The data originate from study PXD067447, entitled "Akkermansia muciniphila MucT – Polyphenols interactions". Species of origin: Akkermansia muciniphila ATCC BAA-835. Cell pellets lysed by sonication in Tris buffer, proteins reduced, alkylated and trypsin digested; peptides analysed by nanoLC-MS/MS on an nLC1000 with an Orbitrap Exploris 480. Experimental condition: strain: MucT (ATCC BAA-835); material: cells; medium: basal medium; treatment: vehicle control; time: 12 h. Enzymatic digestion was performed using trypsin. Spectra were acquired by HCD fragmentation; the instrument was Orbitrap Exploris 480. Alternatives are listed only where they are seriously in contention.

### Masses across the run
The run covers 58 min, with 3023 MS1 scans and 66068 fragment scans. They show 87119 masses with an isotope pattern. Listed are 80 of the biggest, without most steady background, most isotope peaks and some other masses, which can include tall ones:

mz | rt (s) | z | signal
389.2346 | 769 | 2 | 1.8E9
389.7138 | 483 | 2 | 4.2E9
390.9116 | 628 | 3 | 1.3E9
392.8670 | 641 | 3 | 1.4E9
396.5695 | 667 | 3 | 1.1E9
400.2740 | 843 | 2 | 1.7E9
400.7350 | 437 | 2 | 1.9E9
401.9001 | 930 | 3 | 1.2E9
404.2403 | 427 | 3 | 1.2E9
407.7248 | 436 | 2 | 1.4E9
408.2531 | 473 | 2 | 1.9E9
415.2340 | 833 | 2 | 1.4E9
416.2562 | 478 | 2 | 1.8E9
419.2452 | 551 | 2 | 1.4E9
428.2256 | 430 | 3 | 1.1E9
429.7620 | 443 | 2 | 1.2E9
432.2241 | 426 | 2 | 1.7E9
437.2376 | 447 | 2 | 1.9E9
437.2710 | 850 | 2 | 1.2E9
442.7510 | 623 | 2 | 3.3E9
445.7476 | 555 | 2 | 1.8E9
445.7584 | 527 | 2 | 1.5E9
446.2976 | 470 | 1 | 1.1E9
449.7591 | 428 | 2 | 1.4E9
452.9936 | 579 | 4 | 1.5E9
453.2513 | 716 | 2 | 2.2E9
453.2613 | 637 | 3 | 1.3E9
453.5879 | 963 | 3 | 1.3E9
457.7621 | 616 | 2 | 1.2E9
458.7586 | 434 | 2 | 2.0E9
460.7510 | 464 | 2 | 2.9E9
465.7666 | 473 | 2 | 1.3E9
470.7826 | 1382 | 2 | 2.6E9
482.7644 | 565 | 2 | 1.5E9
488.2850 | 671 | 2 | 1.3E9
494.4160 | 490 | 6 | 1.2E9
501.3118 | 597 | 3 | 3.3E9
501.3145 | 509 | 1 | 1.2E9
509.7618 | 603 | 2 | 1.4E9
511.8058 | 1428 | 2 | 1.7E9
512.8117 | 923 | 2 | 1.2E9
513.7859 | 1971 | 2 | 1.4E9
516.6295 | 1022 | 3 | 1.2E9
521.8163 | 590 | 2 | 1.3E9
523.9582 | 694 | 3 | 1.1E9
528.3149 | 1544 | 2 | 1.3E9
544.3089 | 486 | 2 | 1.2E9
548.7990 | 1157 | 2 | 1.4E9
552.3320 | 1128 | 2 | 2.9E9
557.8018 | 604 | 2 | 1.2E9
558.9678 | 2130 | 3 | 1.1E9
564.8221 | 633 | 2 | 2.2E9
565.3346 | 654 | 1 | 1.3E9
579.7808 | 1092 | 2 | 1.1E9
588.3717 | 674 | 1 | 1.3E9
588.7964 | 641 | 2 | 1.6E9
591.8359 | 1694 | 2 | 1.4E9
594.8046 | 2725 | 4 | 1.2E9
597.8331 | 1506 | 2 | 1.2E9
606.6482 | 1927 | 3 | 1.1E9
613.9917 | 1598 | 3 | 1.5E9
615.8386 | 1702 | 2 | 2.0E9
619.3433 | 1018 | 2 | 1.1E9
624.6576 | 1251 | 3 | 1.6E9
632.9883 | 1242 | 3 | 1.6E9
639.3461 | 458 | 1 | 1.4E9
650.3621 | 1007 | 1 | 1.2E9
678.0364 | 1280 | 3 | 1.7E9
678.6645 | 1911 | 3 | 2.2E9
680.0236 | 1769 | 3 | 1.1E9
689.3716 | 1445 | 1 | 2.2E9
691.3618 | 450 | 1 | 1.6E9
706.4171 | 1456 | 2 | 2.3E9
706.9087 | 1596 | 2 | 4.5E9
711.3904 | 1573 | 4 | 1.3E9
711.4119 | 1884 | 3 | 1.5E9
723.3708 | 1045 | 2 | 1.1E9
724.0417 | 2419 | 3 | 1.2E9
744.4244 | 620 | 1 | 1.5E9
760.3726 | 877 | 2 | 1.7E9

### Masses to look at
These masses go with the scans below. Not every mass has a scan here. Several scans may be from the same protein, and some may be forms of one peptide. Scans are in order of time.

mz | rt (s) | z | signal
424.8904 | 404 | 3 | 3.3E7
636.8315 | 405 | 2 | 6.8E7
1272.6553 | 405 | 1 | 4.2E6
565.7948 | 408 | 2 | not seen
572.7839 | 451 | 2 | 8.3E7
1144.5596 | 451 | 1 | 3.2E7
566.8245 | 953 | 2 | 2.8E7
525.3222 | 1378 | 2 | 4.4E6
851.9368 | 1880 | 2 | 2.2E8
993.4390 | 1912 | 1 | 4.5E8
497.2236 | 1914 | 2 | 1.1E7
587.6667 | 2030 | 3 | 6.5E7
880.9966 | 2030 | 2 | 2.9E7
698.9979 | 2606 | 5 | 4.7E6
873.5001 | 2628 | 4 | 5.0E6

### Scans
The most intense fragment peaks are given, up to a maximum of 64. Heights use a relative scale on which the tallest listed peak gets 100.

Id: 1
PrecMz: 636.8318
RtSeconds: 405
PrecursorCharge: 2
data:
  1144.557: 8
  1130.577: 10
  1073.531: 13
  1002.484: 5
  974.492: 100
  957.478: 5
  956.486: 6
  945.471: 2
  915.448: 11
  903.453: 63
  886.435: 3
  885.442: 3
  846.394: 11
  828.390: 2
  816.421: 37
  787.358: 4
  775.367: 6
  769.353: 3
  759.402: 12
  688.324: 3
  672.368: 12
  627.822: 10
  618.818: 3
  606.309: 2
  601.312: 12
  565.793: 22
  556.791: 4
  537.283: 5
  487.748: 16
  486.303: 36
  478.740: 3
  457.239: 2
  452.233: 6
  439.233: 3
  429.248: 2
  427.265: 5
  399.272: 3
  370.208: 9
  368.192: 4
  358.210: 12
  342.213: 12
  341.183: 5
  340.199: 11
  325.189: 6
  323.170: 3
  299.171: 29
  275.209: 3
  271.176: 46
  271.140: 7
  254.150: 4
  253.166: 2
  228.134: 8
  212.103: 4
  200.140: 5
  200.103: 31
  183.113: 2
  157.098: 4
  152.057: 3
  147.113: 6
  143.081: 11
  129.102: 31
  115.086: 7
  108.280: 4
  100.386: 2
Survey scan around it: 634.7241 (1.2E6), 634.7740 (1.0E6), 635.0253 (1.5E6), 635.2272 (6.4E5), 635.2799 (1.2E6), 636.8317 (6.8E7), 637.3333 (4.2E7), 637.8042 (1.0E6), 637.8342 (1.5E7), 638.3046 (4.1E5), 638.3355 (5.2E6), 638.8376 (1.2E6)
Putative IDs:
1. AAGVASGSGEPNKK | 99%
Source protein: Large ribosomal subunit protein uL11 (rplK, B2UQY6)
Annotated peaks: 115.086 a2, 129.102 y1-18, 143.081 b2, 147.113 y1, 157.098 internal-GV, 200.103 b3, 212.103 internal-PN, 228.134 internal-AGV, 271.176 a4, 275.209 y2, 299.171 b4, 340.199 internal-PNK, 342.213 a5, 370.208 b5, 429.248 a6, 439.233 b6-18, 452.233 y9^2, 457.239 b6, 478.740 y10-18^2, 486.303 y4, 487.748 y10^2, 537.283 y11^2, 556.791 y12-18^2, 565.793 y12^2, 601.312 y13^2, 627.822 p-18^2, 672.368 y6, 759.402 y7, 769.353 b10-18, 787.358 b10, 816.421 y8, 885.442 y9-18, 903.453 y9, 956.486 y10-18, 974.492 y10, 1130.577 y12

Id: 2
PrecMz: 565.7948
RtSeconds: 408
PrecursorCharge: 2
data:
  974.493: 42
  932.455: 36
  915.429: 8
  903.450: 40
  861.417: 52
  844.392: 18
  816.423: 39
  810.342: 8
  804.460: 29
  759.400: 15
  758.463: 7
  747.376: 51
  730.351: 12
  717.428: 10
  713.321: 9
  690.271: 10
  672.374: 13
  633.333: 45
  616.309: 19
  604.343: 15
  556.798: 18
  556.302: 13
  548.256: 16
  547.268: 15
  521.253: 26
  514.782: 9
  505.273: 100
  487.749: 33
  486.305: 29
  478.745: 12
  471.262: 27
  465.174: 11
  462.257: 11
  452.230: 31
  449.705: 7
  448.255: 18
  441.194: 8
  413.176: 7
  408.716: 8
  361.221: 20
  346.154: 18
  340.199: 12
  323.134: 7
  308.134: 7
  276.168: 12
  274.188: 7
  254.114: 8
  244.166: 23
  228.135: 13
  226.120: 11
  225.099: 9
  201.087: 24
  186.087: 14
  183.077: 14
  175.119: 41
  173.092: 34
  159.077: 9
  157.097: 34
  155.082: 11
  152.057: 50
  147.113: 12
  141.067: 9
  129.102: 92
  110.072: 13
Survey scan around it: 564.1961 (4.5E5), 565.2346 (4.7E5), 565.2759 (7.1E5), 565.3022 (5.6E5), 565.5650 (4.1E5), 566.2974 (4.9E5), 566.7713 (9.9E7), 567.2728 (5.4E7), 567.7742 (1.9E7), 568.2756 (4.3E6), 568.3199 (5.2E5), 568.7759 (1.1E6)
Compared with scan 1, this peptide measures about 142.07 Da lighter. Shared peaks include scan 1's y4, y6, y7, y8, y9, y9^2, y10 and y10^2. Shifted by that mass: that scan's b4 to 157.097 (b2 here), b5 to 228.135 (b3 here).
Putative IDs:
1. GVASGSGEPNKK | 99%
Source protein: Large ribosomal subunit protein uL11 (rplK, B2UQY6)
Annotated peaks: 129.102 a2, 147.113 y1, 157.097 b2, 228.135 b3, 340.199 internal-PNK, 408.716 y8^2, 452.230 y9^2, 478.745 y10-18^2, 486.305 y4, 487.749 y10^2, 672.374 y6, 759.400 y7, 816.423 y8, 903.450 y9, 974.493 y10

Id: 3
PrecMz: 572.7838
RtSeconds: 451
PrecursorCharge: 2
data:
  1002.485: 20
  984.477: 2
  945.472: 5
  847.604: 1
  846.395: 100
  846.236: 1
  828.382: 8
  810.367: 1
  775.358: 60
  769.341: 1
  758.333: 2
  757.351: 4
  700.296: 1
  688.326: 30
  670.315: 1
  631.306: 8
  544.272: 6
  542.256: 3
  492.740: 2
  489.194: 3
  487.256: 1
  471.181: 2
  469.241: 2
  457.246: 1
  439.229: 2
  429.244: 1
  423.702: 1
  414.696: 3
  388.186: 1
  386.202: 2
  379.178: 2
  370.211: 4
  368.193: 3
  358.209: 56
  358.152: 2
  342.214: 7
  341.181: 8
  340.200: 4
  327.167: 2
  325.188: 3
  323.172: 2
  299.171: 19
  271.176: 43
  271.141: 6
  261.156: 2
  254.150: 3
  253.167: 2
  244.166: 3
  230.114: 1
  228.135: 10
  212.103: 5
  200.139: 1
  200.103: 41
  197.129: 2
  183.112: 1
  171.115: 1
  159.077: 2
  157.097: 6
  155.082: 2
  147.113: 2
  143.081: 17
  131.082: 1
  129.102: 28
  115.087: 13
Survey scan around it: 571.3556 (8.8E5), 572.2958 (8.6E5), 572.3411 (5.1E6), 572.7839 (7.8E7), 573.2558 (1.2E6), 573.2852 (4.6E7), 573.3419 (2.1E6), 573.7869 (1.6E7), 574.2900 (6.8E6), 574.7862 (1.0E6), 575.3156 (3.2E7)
Compared with scan 1, this peptide measures about 128.10 Da lighter. Recurring here: scan 1's b2, b3, b4, b5, b6 and y1. Moved by the same mass: scan 1's y4 to 358.209 (y3 here), y6 to 544.272 (y5 here), y7 to 631.306 (y6 here), y8 to 688.326 (y7 here), y9 to 775.358 (y8 here).
Putative IDs:
1. AAGVASGSGEPNK | 99%
Source protein: Large ribosomal subunit protein uL11 (rplK, B2UQY6)
Annotated peaks: 115.087 a2, 129.102 y1-18, 131.082 internal-AS-28, 143.081 b2, 147.113 y1, 157.097 internal-GV, 159.077 internal-AS, 171.115 internal-VA, 200.103 b3, 212.103 internal-PN, 228.135 internal-AGV, 261.156 y2, 271.176 a4, 299.171 b4, 340.200 y3-18, 341.181 y3-17, 342.214 a5, 358.209 y3, 370.211 b5, 379.178 y8-18^2, 388.186 y8^2, 414.696 y9-18^2, 423.702 y9^2, 429.244 a6, 439.229 b6-18, 457.246 b6, 469.241 y4-18, 487.256 y4, 492.740 y11-18^2, 544.272 y5, 631.306 y6, 670.315 y7-18, 688.326 y7, 757.351 y8-18, 758.333 y8-17, 769.341 b10-18, 775.358 y8, 828.382 y9-18, 846.395 y9, 945.472 y10, 984.477 y11-18, 1002.485 y11

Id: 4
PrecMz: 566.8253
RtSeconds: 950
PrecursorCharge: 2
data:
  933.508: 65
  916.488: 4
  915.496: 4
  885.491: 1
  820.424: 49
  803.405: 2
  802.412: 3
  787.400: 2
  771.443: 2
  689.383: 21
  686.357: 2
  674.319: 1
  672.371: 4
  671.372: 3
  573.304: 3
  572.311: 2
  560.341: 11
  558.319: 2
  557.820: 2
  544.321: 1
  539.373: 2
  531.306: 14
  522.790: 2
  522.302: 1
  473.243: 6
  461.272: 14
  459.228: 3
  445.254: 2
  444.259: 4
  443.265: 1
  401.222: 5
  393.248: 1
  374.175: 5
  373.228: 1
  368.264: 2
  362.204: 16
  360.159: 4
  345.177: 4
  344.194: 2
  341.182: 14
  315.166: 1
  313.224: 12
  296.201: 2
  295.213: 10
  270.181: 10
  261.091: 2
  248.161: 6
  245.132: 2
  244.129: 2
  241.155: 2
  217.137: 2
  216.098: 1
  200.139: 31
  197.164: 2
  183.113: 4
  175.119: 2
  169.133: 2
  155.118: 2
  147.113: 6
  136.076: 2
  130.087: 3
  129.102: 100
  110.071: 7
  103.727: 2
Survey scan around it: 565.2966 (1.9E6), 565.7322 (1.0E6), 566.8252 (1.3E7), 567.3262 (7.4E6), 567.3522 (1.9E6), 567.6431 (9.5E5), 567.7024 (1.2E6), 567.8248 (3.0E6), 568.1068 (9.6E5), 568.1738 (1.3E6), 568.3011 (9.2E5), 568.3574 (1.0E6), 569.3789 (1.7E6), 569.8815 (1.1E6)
Putative IDs:
1. AKLMEVVNTK | 99%
Source protein: Large ribosomal subunit protein uL11 (rplK, B2UQY6)
Annotated peaks: 129.102 y1-18, 130.087 y1-17, 147.113 y1, 183.113 b2-17, 200.139 b2, 216.098 internal-NT, 217.137 internal-LM-28, 245.132 internal-LM, 248.161 y2, 261.091 internal-ME, 295.213 b3-18, 296.201 b3-17, 313.224 b3, 315.166 internal-VNT, 344.194 y3-18, 345.177 y3-17, 360.159 internal-MEV, 362.204 y3, 373.228 internal-KLM, 374.175 internal-LME, 443.265 y4-18, 459.228 internal-MEVV, 461.272 y4, 473.243 internal-LMEV, 522.302 y9-18^2, 522.790 y9-17^2, 531.306 y9^2, 557.820 p-18^2, 558.319 p-18^2 isotope, 560.341 y5, 573.304 b5, 671.372 y6-18, 672.371 b6, 689.383 y6, 771.443 b7, 802.412 y7-18, 803.405 y7-17, 820.424 y7, 885.491 b8, 915.496 y8-18, 916.488 y8-17, 933.508 y8

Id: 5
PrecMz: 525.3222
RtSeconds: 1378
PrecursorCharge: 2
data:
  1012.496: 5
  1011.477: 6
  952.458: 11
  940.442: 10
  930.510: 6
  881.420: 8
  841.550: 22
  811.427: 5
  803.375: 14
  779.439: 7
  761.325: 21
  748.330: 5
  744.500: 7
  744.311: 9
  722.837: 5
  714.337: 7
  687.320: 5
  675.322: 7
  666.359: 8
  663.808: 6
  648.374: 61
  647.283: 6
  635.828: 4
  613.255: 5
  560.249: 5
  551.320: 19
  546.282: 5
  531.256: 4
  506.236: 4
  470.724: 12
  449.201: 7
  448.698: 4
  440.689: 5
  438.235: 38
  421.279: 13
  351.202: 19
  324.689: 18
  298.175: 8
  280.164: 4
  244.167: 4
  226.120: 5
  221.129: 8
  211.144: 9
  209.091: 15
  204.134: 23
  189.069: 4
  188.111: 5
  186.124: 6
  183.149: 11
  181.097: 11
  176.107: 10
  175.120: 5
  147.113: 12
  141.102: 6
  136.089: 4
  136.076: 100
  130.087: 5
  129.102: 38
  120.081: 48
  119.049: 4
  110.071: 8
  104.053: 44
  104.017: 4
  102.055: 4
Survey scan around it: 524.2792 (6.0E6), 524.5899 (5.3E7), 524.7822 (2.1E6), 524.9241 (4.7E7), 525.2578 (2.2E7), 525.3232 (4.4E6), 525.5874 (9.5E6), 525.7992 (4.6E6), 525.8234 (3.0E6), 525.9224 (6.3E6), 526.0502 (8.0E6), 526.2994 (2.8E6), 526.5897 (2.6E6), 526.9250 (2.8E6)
Putative IDs:
1. [Gln->pyro-Glu]-QPPGSVLLKK | 90%
Source protein: Large ribosomal subunit protein uL11 (rplK, B2UQY6)
Annotated peaks: 129.102 y1-18, 130.087 y1-17, 147.113 y1, 181.097 a2, 209.091 b2, 421.279 y8^2, 531.256 b6-18, 744.500 y7, 841.550 y8
Probable co-eluting peptide: MGNKESNYPLSFGK, charge 3, m/z 524.59; its peaks: 189.069 b2, 204.134 y2, 351.202 y3, 438.235 y4, 551.320 y5, 560.249 b5, 647.283 b6, 648.374 y6, 761.325 b7

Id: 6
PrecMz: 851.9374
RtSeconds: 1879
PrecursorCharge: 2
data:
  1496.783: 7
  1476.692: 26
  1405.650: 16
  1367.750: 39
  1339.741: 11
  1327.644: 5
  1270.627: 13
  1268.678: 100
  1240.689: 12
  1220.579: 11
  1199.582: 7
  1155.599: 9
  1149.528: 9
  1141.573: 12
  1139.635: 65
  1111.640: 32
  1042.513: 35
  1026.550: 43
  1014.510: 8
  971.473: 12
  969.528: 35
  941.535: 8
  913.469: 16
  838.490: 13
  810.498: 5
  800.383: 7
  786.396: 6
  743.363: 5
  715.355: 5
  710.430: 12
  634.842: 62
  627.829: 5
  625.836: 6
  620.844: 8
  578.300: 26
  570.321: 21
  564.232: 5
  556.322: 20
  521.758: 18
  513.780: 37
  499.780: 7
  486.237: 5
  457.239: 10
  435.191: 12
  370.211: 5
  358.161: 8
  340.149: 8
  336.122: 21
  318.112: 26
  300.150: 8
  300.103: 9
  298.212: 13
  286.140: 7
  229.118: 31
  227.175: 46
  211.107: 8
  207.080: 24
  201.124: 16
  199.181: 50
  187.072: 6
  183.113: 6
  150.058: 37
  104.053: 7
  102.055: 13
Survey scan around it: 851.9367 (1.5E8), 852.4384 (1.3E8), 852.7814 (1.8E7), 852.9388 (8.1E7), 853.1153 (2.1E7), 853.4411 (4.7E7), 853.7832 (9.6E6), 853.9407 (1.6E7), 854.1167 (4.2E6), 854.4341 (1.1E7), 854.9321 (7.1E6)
Putative IDs:
1. ILAGQARQMGIEVEGM | 99%
Source protein: Large ribosomal subunit protein uL11 (rplK, B2UQY6)
Annotated peaks: 102.055 imm. E, 104.053 imm. M, 150.058 y1, 187.072 internal-EG, 199.181 a2, 201.124 internal-EV-28, 207.080 y2, 211.107 internal-EV-18, 227.175 b2, 229.118 internal-EV, 286.140 internal-VEG, 298.212 b3, 318.112 y3-18, 336.122 y3, 340.149 internal-EVE-18, 358.161 internal-EVE, 370.211 internal-LAGQ, 435.191 y4, 513.780 b10^2, 564.232 y5, 570.321 b11^2, 625.836 b12-18^2, 634.842 b12^2, 710.430 b7, 810.498 a8, 838.490 b8, 941.535 a9, 969.528 b9, 1026.550 b10, 1111.640 a11, 1139.635 b11, 1220.579 y11, 1240.689 a12, 1268.678 b12, 1367.750 b13, 1405.650 y13, 1476.692 y14, 1496.783 b14

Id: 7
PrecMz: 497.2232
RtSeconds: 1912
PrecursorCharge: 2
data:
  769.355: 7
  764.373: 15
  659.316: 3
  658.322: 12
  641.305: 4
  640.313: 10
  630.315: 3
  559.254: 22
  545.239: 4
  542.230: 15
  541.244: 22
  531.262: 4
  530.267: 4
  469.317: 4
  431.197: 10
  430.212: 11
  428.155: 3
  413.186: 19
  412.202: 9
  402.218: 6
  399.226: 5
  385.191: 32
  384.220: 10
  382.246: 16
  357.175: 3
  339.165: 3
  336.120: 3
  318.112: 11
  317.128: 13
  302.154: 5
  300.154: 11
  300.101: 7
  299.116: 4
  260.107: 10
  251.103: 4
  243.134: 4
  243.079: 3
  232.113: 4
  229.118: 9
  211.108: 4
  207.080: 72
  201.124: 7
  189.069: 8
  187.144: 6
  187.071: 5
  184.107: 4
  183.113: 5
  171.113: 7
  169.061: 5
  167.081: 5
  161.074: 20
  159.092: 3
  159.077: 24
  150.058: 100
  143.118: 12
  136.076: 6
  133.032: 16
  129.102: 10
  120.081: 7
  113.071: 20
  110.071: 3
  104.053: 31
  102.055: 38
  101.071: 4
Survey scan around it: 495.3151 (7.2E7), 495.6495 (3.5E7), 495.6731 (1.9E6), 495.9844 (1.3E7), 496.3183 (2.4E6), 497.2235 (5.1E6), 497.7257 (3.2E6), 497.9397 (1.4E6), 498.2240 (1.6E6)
Compared with scan 6, the neutral mass is about 709.43 Da lighter. Recurring here: that scan's y1, y2 and y3. Moved by the same mass: that scan's b9 to 260.107 (b2 here), b10 to 317.128 (b3 here), b11 to 430.212 (b4 here), b12 to 559.254 (b5 here), b13 to 658.322 (b6 here).
Putative IDs:
1. QMGIEVEGM | 99%
Source protein: Large ribosomal subunit protein uL11 (rplK, B2UQY6)
Annotated peaks: 101.071 a1, 102.055 imm. E, 104.053 imm. M, 143.118 internal-GI-28, 150.058 y1, 159.077 internal-EG-28, 169.061 internal-EG-18, 171.113 internal-GI, 187.071 internal-EG, 189.069 y2-18, 201.124 internal-EV-28, 207.080 y2, 211.108 internal-EV-18, 229.118 internal-EV, 232.113 a2, 243.079 b2-17, 243.134 internal-IE, 260.107 b2, 299.116 b3-18, 300.101 b3-17, 300.154 internal-GIE, 302.154 internal-MGI, 317.128 b3, 318.112 y3-18, 336.120 y3, 399.226 internal-GIEV, 402.218 a4, 412.202 b4-18, 413.186 b4-17, 430.212 b4, 431.197 internal-MGIE, 531.262 a5, 541.244 b5-18, 542.230 b5-17, 559.254 b5, 640.313 b6-18, 658.322 b6, 769.355 b7-18

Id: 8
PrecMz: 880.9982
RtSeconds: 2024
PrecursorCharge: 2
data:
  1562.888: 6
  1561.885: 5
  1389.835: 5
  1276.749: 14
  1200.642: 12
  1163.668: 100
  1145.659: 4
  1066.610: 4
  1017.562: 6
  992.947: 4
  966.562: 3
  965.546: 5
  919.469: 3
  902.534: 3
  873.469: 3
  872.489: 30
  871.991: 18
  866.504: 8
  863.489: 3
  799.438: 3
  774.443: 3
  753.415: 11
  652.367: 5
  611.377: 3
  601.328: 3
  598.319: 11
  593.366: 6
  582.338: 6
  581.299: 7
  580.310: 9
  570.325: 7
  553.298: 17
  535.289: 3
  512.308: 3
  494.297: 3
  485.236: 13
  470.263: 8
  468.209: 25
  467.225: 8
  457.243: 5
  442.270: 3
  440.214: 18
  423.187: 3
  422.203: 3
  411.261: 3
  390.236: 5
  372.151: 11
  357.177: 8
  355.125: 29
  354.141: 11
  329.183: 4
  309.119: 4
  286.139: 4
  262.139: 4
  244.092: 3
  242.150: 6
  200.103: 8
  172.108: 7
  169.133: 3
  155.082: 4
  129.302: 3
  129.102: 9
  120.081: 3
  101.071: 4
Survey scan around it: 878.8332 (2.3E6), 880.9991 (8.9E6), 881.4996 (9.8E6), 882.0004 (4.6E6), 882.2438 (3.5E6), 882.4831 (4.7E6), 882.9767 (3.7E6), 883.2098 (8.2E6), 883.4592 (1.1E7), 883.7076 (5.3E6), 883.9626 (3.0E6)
Putative IDs:
1. QAGDLLPTVITVYKDK | 99%
Source protein: Large ribosomal subunit protein uL11 (rplK, B2UQY6)
Annotated peaks: 101.071 a1, 129.102 y1-18, 172.108 a2, 200.103 b2, 244.092 internal-AGD, 262.139 y2, 286.139 internal-GDL, 354.141 b4-18, 355.125 b4-17, 357.177 internal-AGDL, 372.151 b4, 390.236 y3, 411.261 internal-LPTV, 457.243 a5, 467.225 b5-18, 468.209 b5-17, 485.236 b5, 512.308 internal-PTVIT, 535.289 y4-18, 553.298 y4, 570.325 a6, 580.310 b6-18, 581.299 b6-17, 582.338 y10^2, 598.319 b6, 611.377 internal-PTVITV, 652.367 y5, 753.415 y6, 866.504 y7, 871.991 p-18^2, 872.489 p-17^2, 1066.610 y9, 1145.659 y10-18, 1163.668 y10, 1276.749 y11, 1389.835 y12, 1561.885 y14, 1562.888 y14 isotope

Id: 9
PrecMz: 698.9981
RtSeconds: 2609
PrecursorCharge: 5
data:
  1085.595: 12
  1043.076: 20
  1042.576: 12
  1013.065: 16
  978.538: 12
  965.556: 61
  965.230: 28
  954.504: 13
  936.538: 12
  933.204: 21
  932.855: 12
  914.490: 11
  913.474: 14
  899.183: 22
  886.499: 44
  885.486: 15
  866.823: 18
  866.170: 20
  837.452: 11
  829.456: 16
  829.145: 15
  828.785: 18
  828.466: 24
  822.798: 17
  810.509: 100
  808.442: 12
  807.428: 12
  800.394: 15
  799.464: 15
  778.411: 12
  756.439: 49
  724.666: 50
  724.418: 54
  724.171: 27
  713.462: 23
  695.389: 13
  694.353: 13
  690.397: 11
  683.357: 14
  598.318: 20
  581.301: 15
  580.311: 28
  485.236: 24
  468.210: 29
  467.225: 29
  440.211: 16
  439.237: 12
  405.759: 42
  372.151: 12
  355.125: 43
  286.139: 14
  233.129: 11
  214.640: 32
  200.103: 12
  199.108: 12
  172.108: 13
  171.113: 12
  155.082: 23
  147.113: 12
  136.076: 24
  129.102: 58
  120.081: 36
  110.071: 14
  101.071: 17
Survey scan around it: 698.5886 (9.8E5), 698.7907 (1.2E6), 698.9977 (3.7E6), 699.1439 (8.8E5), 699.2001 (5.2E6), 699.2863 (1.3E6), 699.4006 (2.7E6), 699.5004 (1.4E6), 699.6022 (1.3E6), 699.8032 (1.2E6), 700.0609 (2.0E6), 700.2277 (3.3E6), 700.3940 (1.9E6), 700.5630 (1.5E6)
Relative to scan 8, this peptide measures about 1729.97 Da heavier. Shared peaks include that scan's b2, b4, b5 and b6.
Putative IDs:
1. QAGDLLPTVITVYKDKSFSFITKQPPGSVLLK | 90%
Source protein: Large ribosomal subunit protein uL11 (rplK, B2UQY6)
Annotated peaks: 101.071 a1, 120.081 imm. F, 129.102 y1-18, 136.076 imm. Y, 147.113 y1, 155.082 internal-PG, 171.113 internal-PT-28, 172.108 a2, 199.108 internal-PT, 200.103 b2, 286.139 internal-GDL, 355.125 b4-17, 372.151 b4, 405.759 y8^2, 467.225 b5-18, 468.210 b5-17, 485.236 b5, 580.311 b6-18, 581.301 b6-17, 598.318 b6, 695.389 p-18^5, 713.462 y7, 778.411 b8-18, 810.509 y8, 828.466 y22^3, 866.170 y23^3, 899.183 y24^3, 932.855 y25^3, 965.230 y26^3, 965.556 y26^3 isotope

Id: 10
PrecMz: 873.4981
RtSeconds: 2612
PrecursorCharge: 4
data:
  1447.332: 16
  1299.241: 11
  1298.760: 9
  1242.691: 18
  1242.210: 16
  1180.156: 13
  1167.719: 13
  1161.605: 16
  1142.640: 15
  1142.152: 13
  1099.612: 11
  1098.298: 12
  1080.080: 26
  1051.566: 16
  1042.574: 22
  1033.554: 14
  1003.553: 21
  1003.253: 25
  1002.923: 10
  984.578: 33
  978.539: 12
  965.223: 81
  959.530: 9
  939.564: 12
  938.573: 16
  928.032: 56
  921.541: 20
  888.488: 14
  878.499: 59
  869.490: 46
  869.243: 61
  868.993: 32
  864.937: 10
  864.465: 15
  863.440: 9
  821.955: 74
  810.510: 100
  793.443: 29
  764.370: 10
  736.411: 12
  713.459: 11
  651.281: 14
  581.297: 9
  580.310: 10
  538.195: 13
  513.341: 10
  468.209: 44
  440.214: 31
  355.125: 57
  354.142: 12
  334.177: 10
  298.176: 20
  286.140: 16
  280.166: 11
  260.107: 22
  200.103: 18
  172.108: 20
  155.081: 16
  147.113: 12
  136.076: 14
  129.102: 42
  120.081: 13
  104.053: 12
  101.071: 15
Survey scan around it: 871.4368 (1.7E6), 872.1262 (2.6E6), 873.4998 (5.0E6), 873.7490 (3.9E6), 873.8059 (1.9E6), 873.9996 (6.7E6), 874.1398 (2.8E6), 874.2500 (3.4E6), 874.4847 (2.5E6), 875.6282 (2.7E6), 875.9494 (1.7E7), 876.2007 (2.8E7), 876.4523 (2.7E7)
Same neutral mass as scan 9, at another charge and at about the same time. The peaks in common include that scan's b2, y1, y7, y8 and y26^3.
Putative IDs:
1. QAGDLLPTVITVYKDKSFSFITKQPPGSVLLK | 90%
Source protein: Large ribosomal subunit protein uL11 (rplK, B2UQY6)
Annotated peaks: 101.071 a1, 120.081 imm. F, 129.102 y1-18, 136.076 imm. Y, 147.113 y1, 155.081 internal-PG, 172.108 a2, 200.103 b2, 280.166 internal-PTV-18, 286.140 internal-GDL, 298.176 internal-PTV, 354.142 b4-18, 355.125 b4-17, 468.209 b5-17, 580.310 b6-18, 581.297 b6-17, 713.459 y7, 810.510 y8, 868.993 p-18^4, 869.243 p-17^4, 869.490 p-17^4 isotope, 921.541 y9-17, 938.573 y9, 965.223 y26^3, 1002.923 y27^3, 1003.253 y27^3 isotope, 1142.152 y20^2, 1167.719 y11, 1242.210 y22^2, 1298.760 y23^2, 1447.332 y26^2

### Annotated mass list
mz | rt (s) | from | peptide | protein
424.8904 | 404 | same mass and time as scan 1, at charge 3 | AAGVASGSGEPNKK | rplK
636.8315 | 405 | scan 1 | AAGVASGSGEPNKK | rplK
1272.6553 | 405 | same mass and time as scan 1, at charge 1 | AAGVASGSGEPNKK | rplK
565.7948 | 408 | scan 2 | GVASGSGEPNKK | rplK
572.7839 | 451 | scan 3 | AAGVASGSGEPNK | rplK
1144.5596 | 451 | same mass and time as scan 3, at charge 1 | AAGVASGSGEPNK | rplK
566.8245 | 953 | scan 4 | AKLMEVVNTK | rplK
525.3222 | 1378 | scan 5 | [Gln->pyro-Glu]-QPPGSVLLKK | rplK
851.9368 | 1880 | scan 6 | ILAGQARQMGIEVEGM | rplK
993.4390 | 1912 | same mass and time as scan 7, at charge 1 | QMGIEVEGM | rplK
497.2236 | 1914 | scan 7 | QMGIEVEGM | rplK
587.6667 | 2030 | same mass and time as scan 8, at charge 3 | QAGDLLPTVITVYKDK | rplK
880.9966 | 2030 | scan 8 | QAGDLLPTVITVYKDK | rplK
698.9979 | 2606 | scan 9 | QAGDLLPTVITVYKDKSFSFITKQPPGSVLLK | rplK
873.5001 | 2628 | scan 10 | QAGDLLPTVITVYKDKSFSFITKQPPGSVLLK | rplK

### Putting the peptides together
- Scans 1, 2, 3, 4, 5, 6, 7, 8, 9 and 10: 9 peptides of Large ribosomal subunit protein uL11 (rplK, B2UQY6). These scans cover residues 49-95, 103-112 and 127-142 of its 142 residues.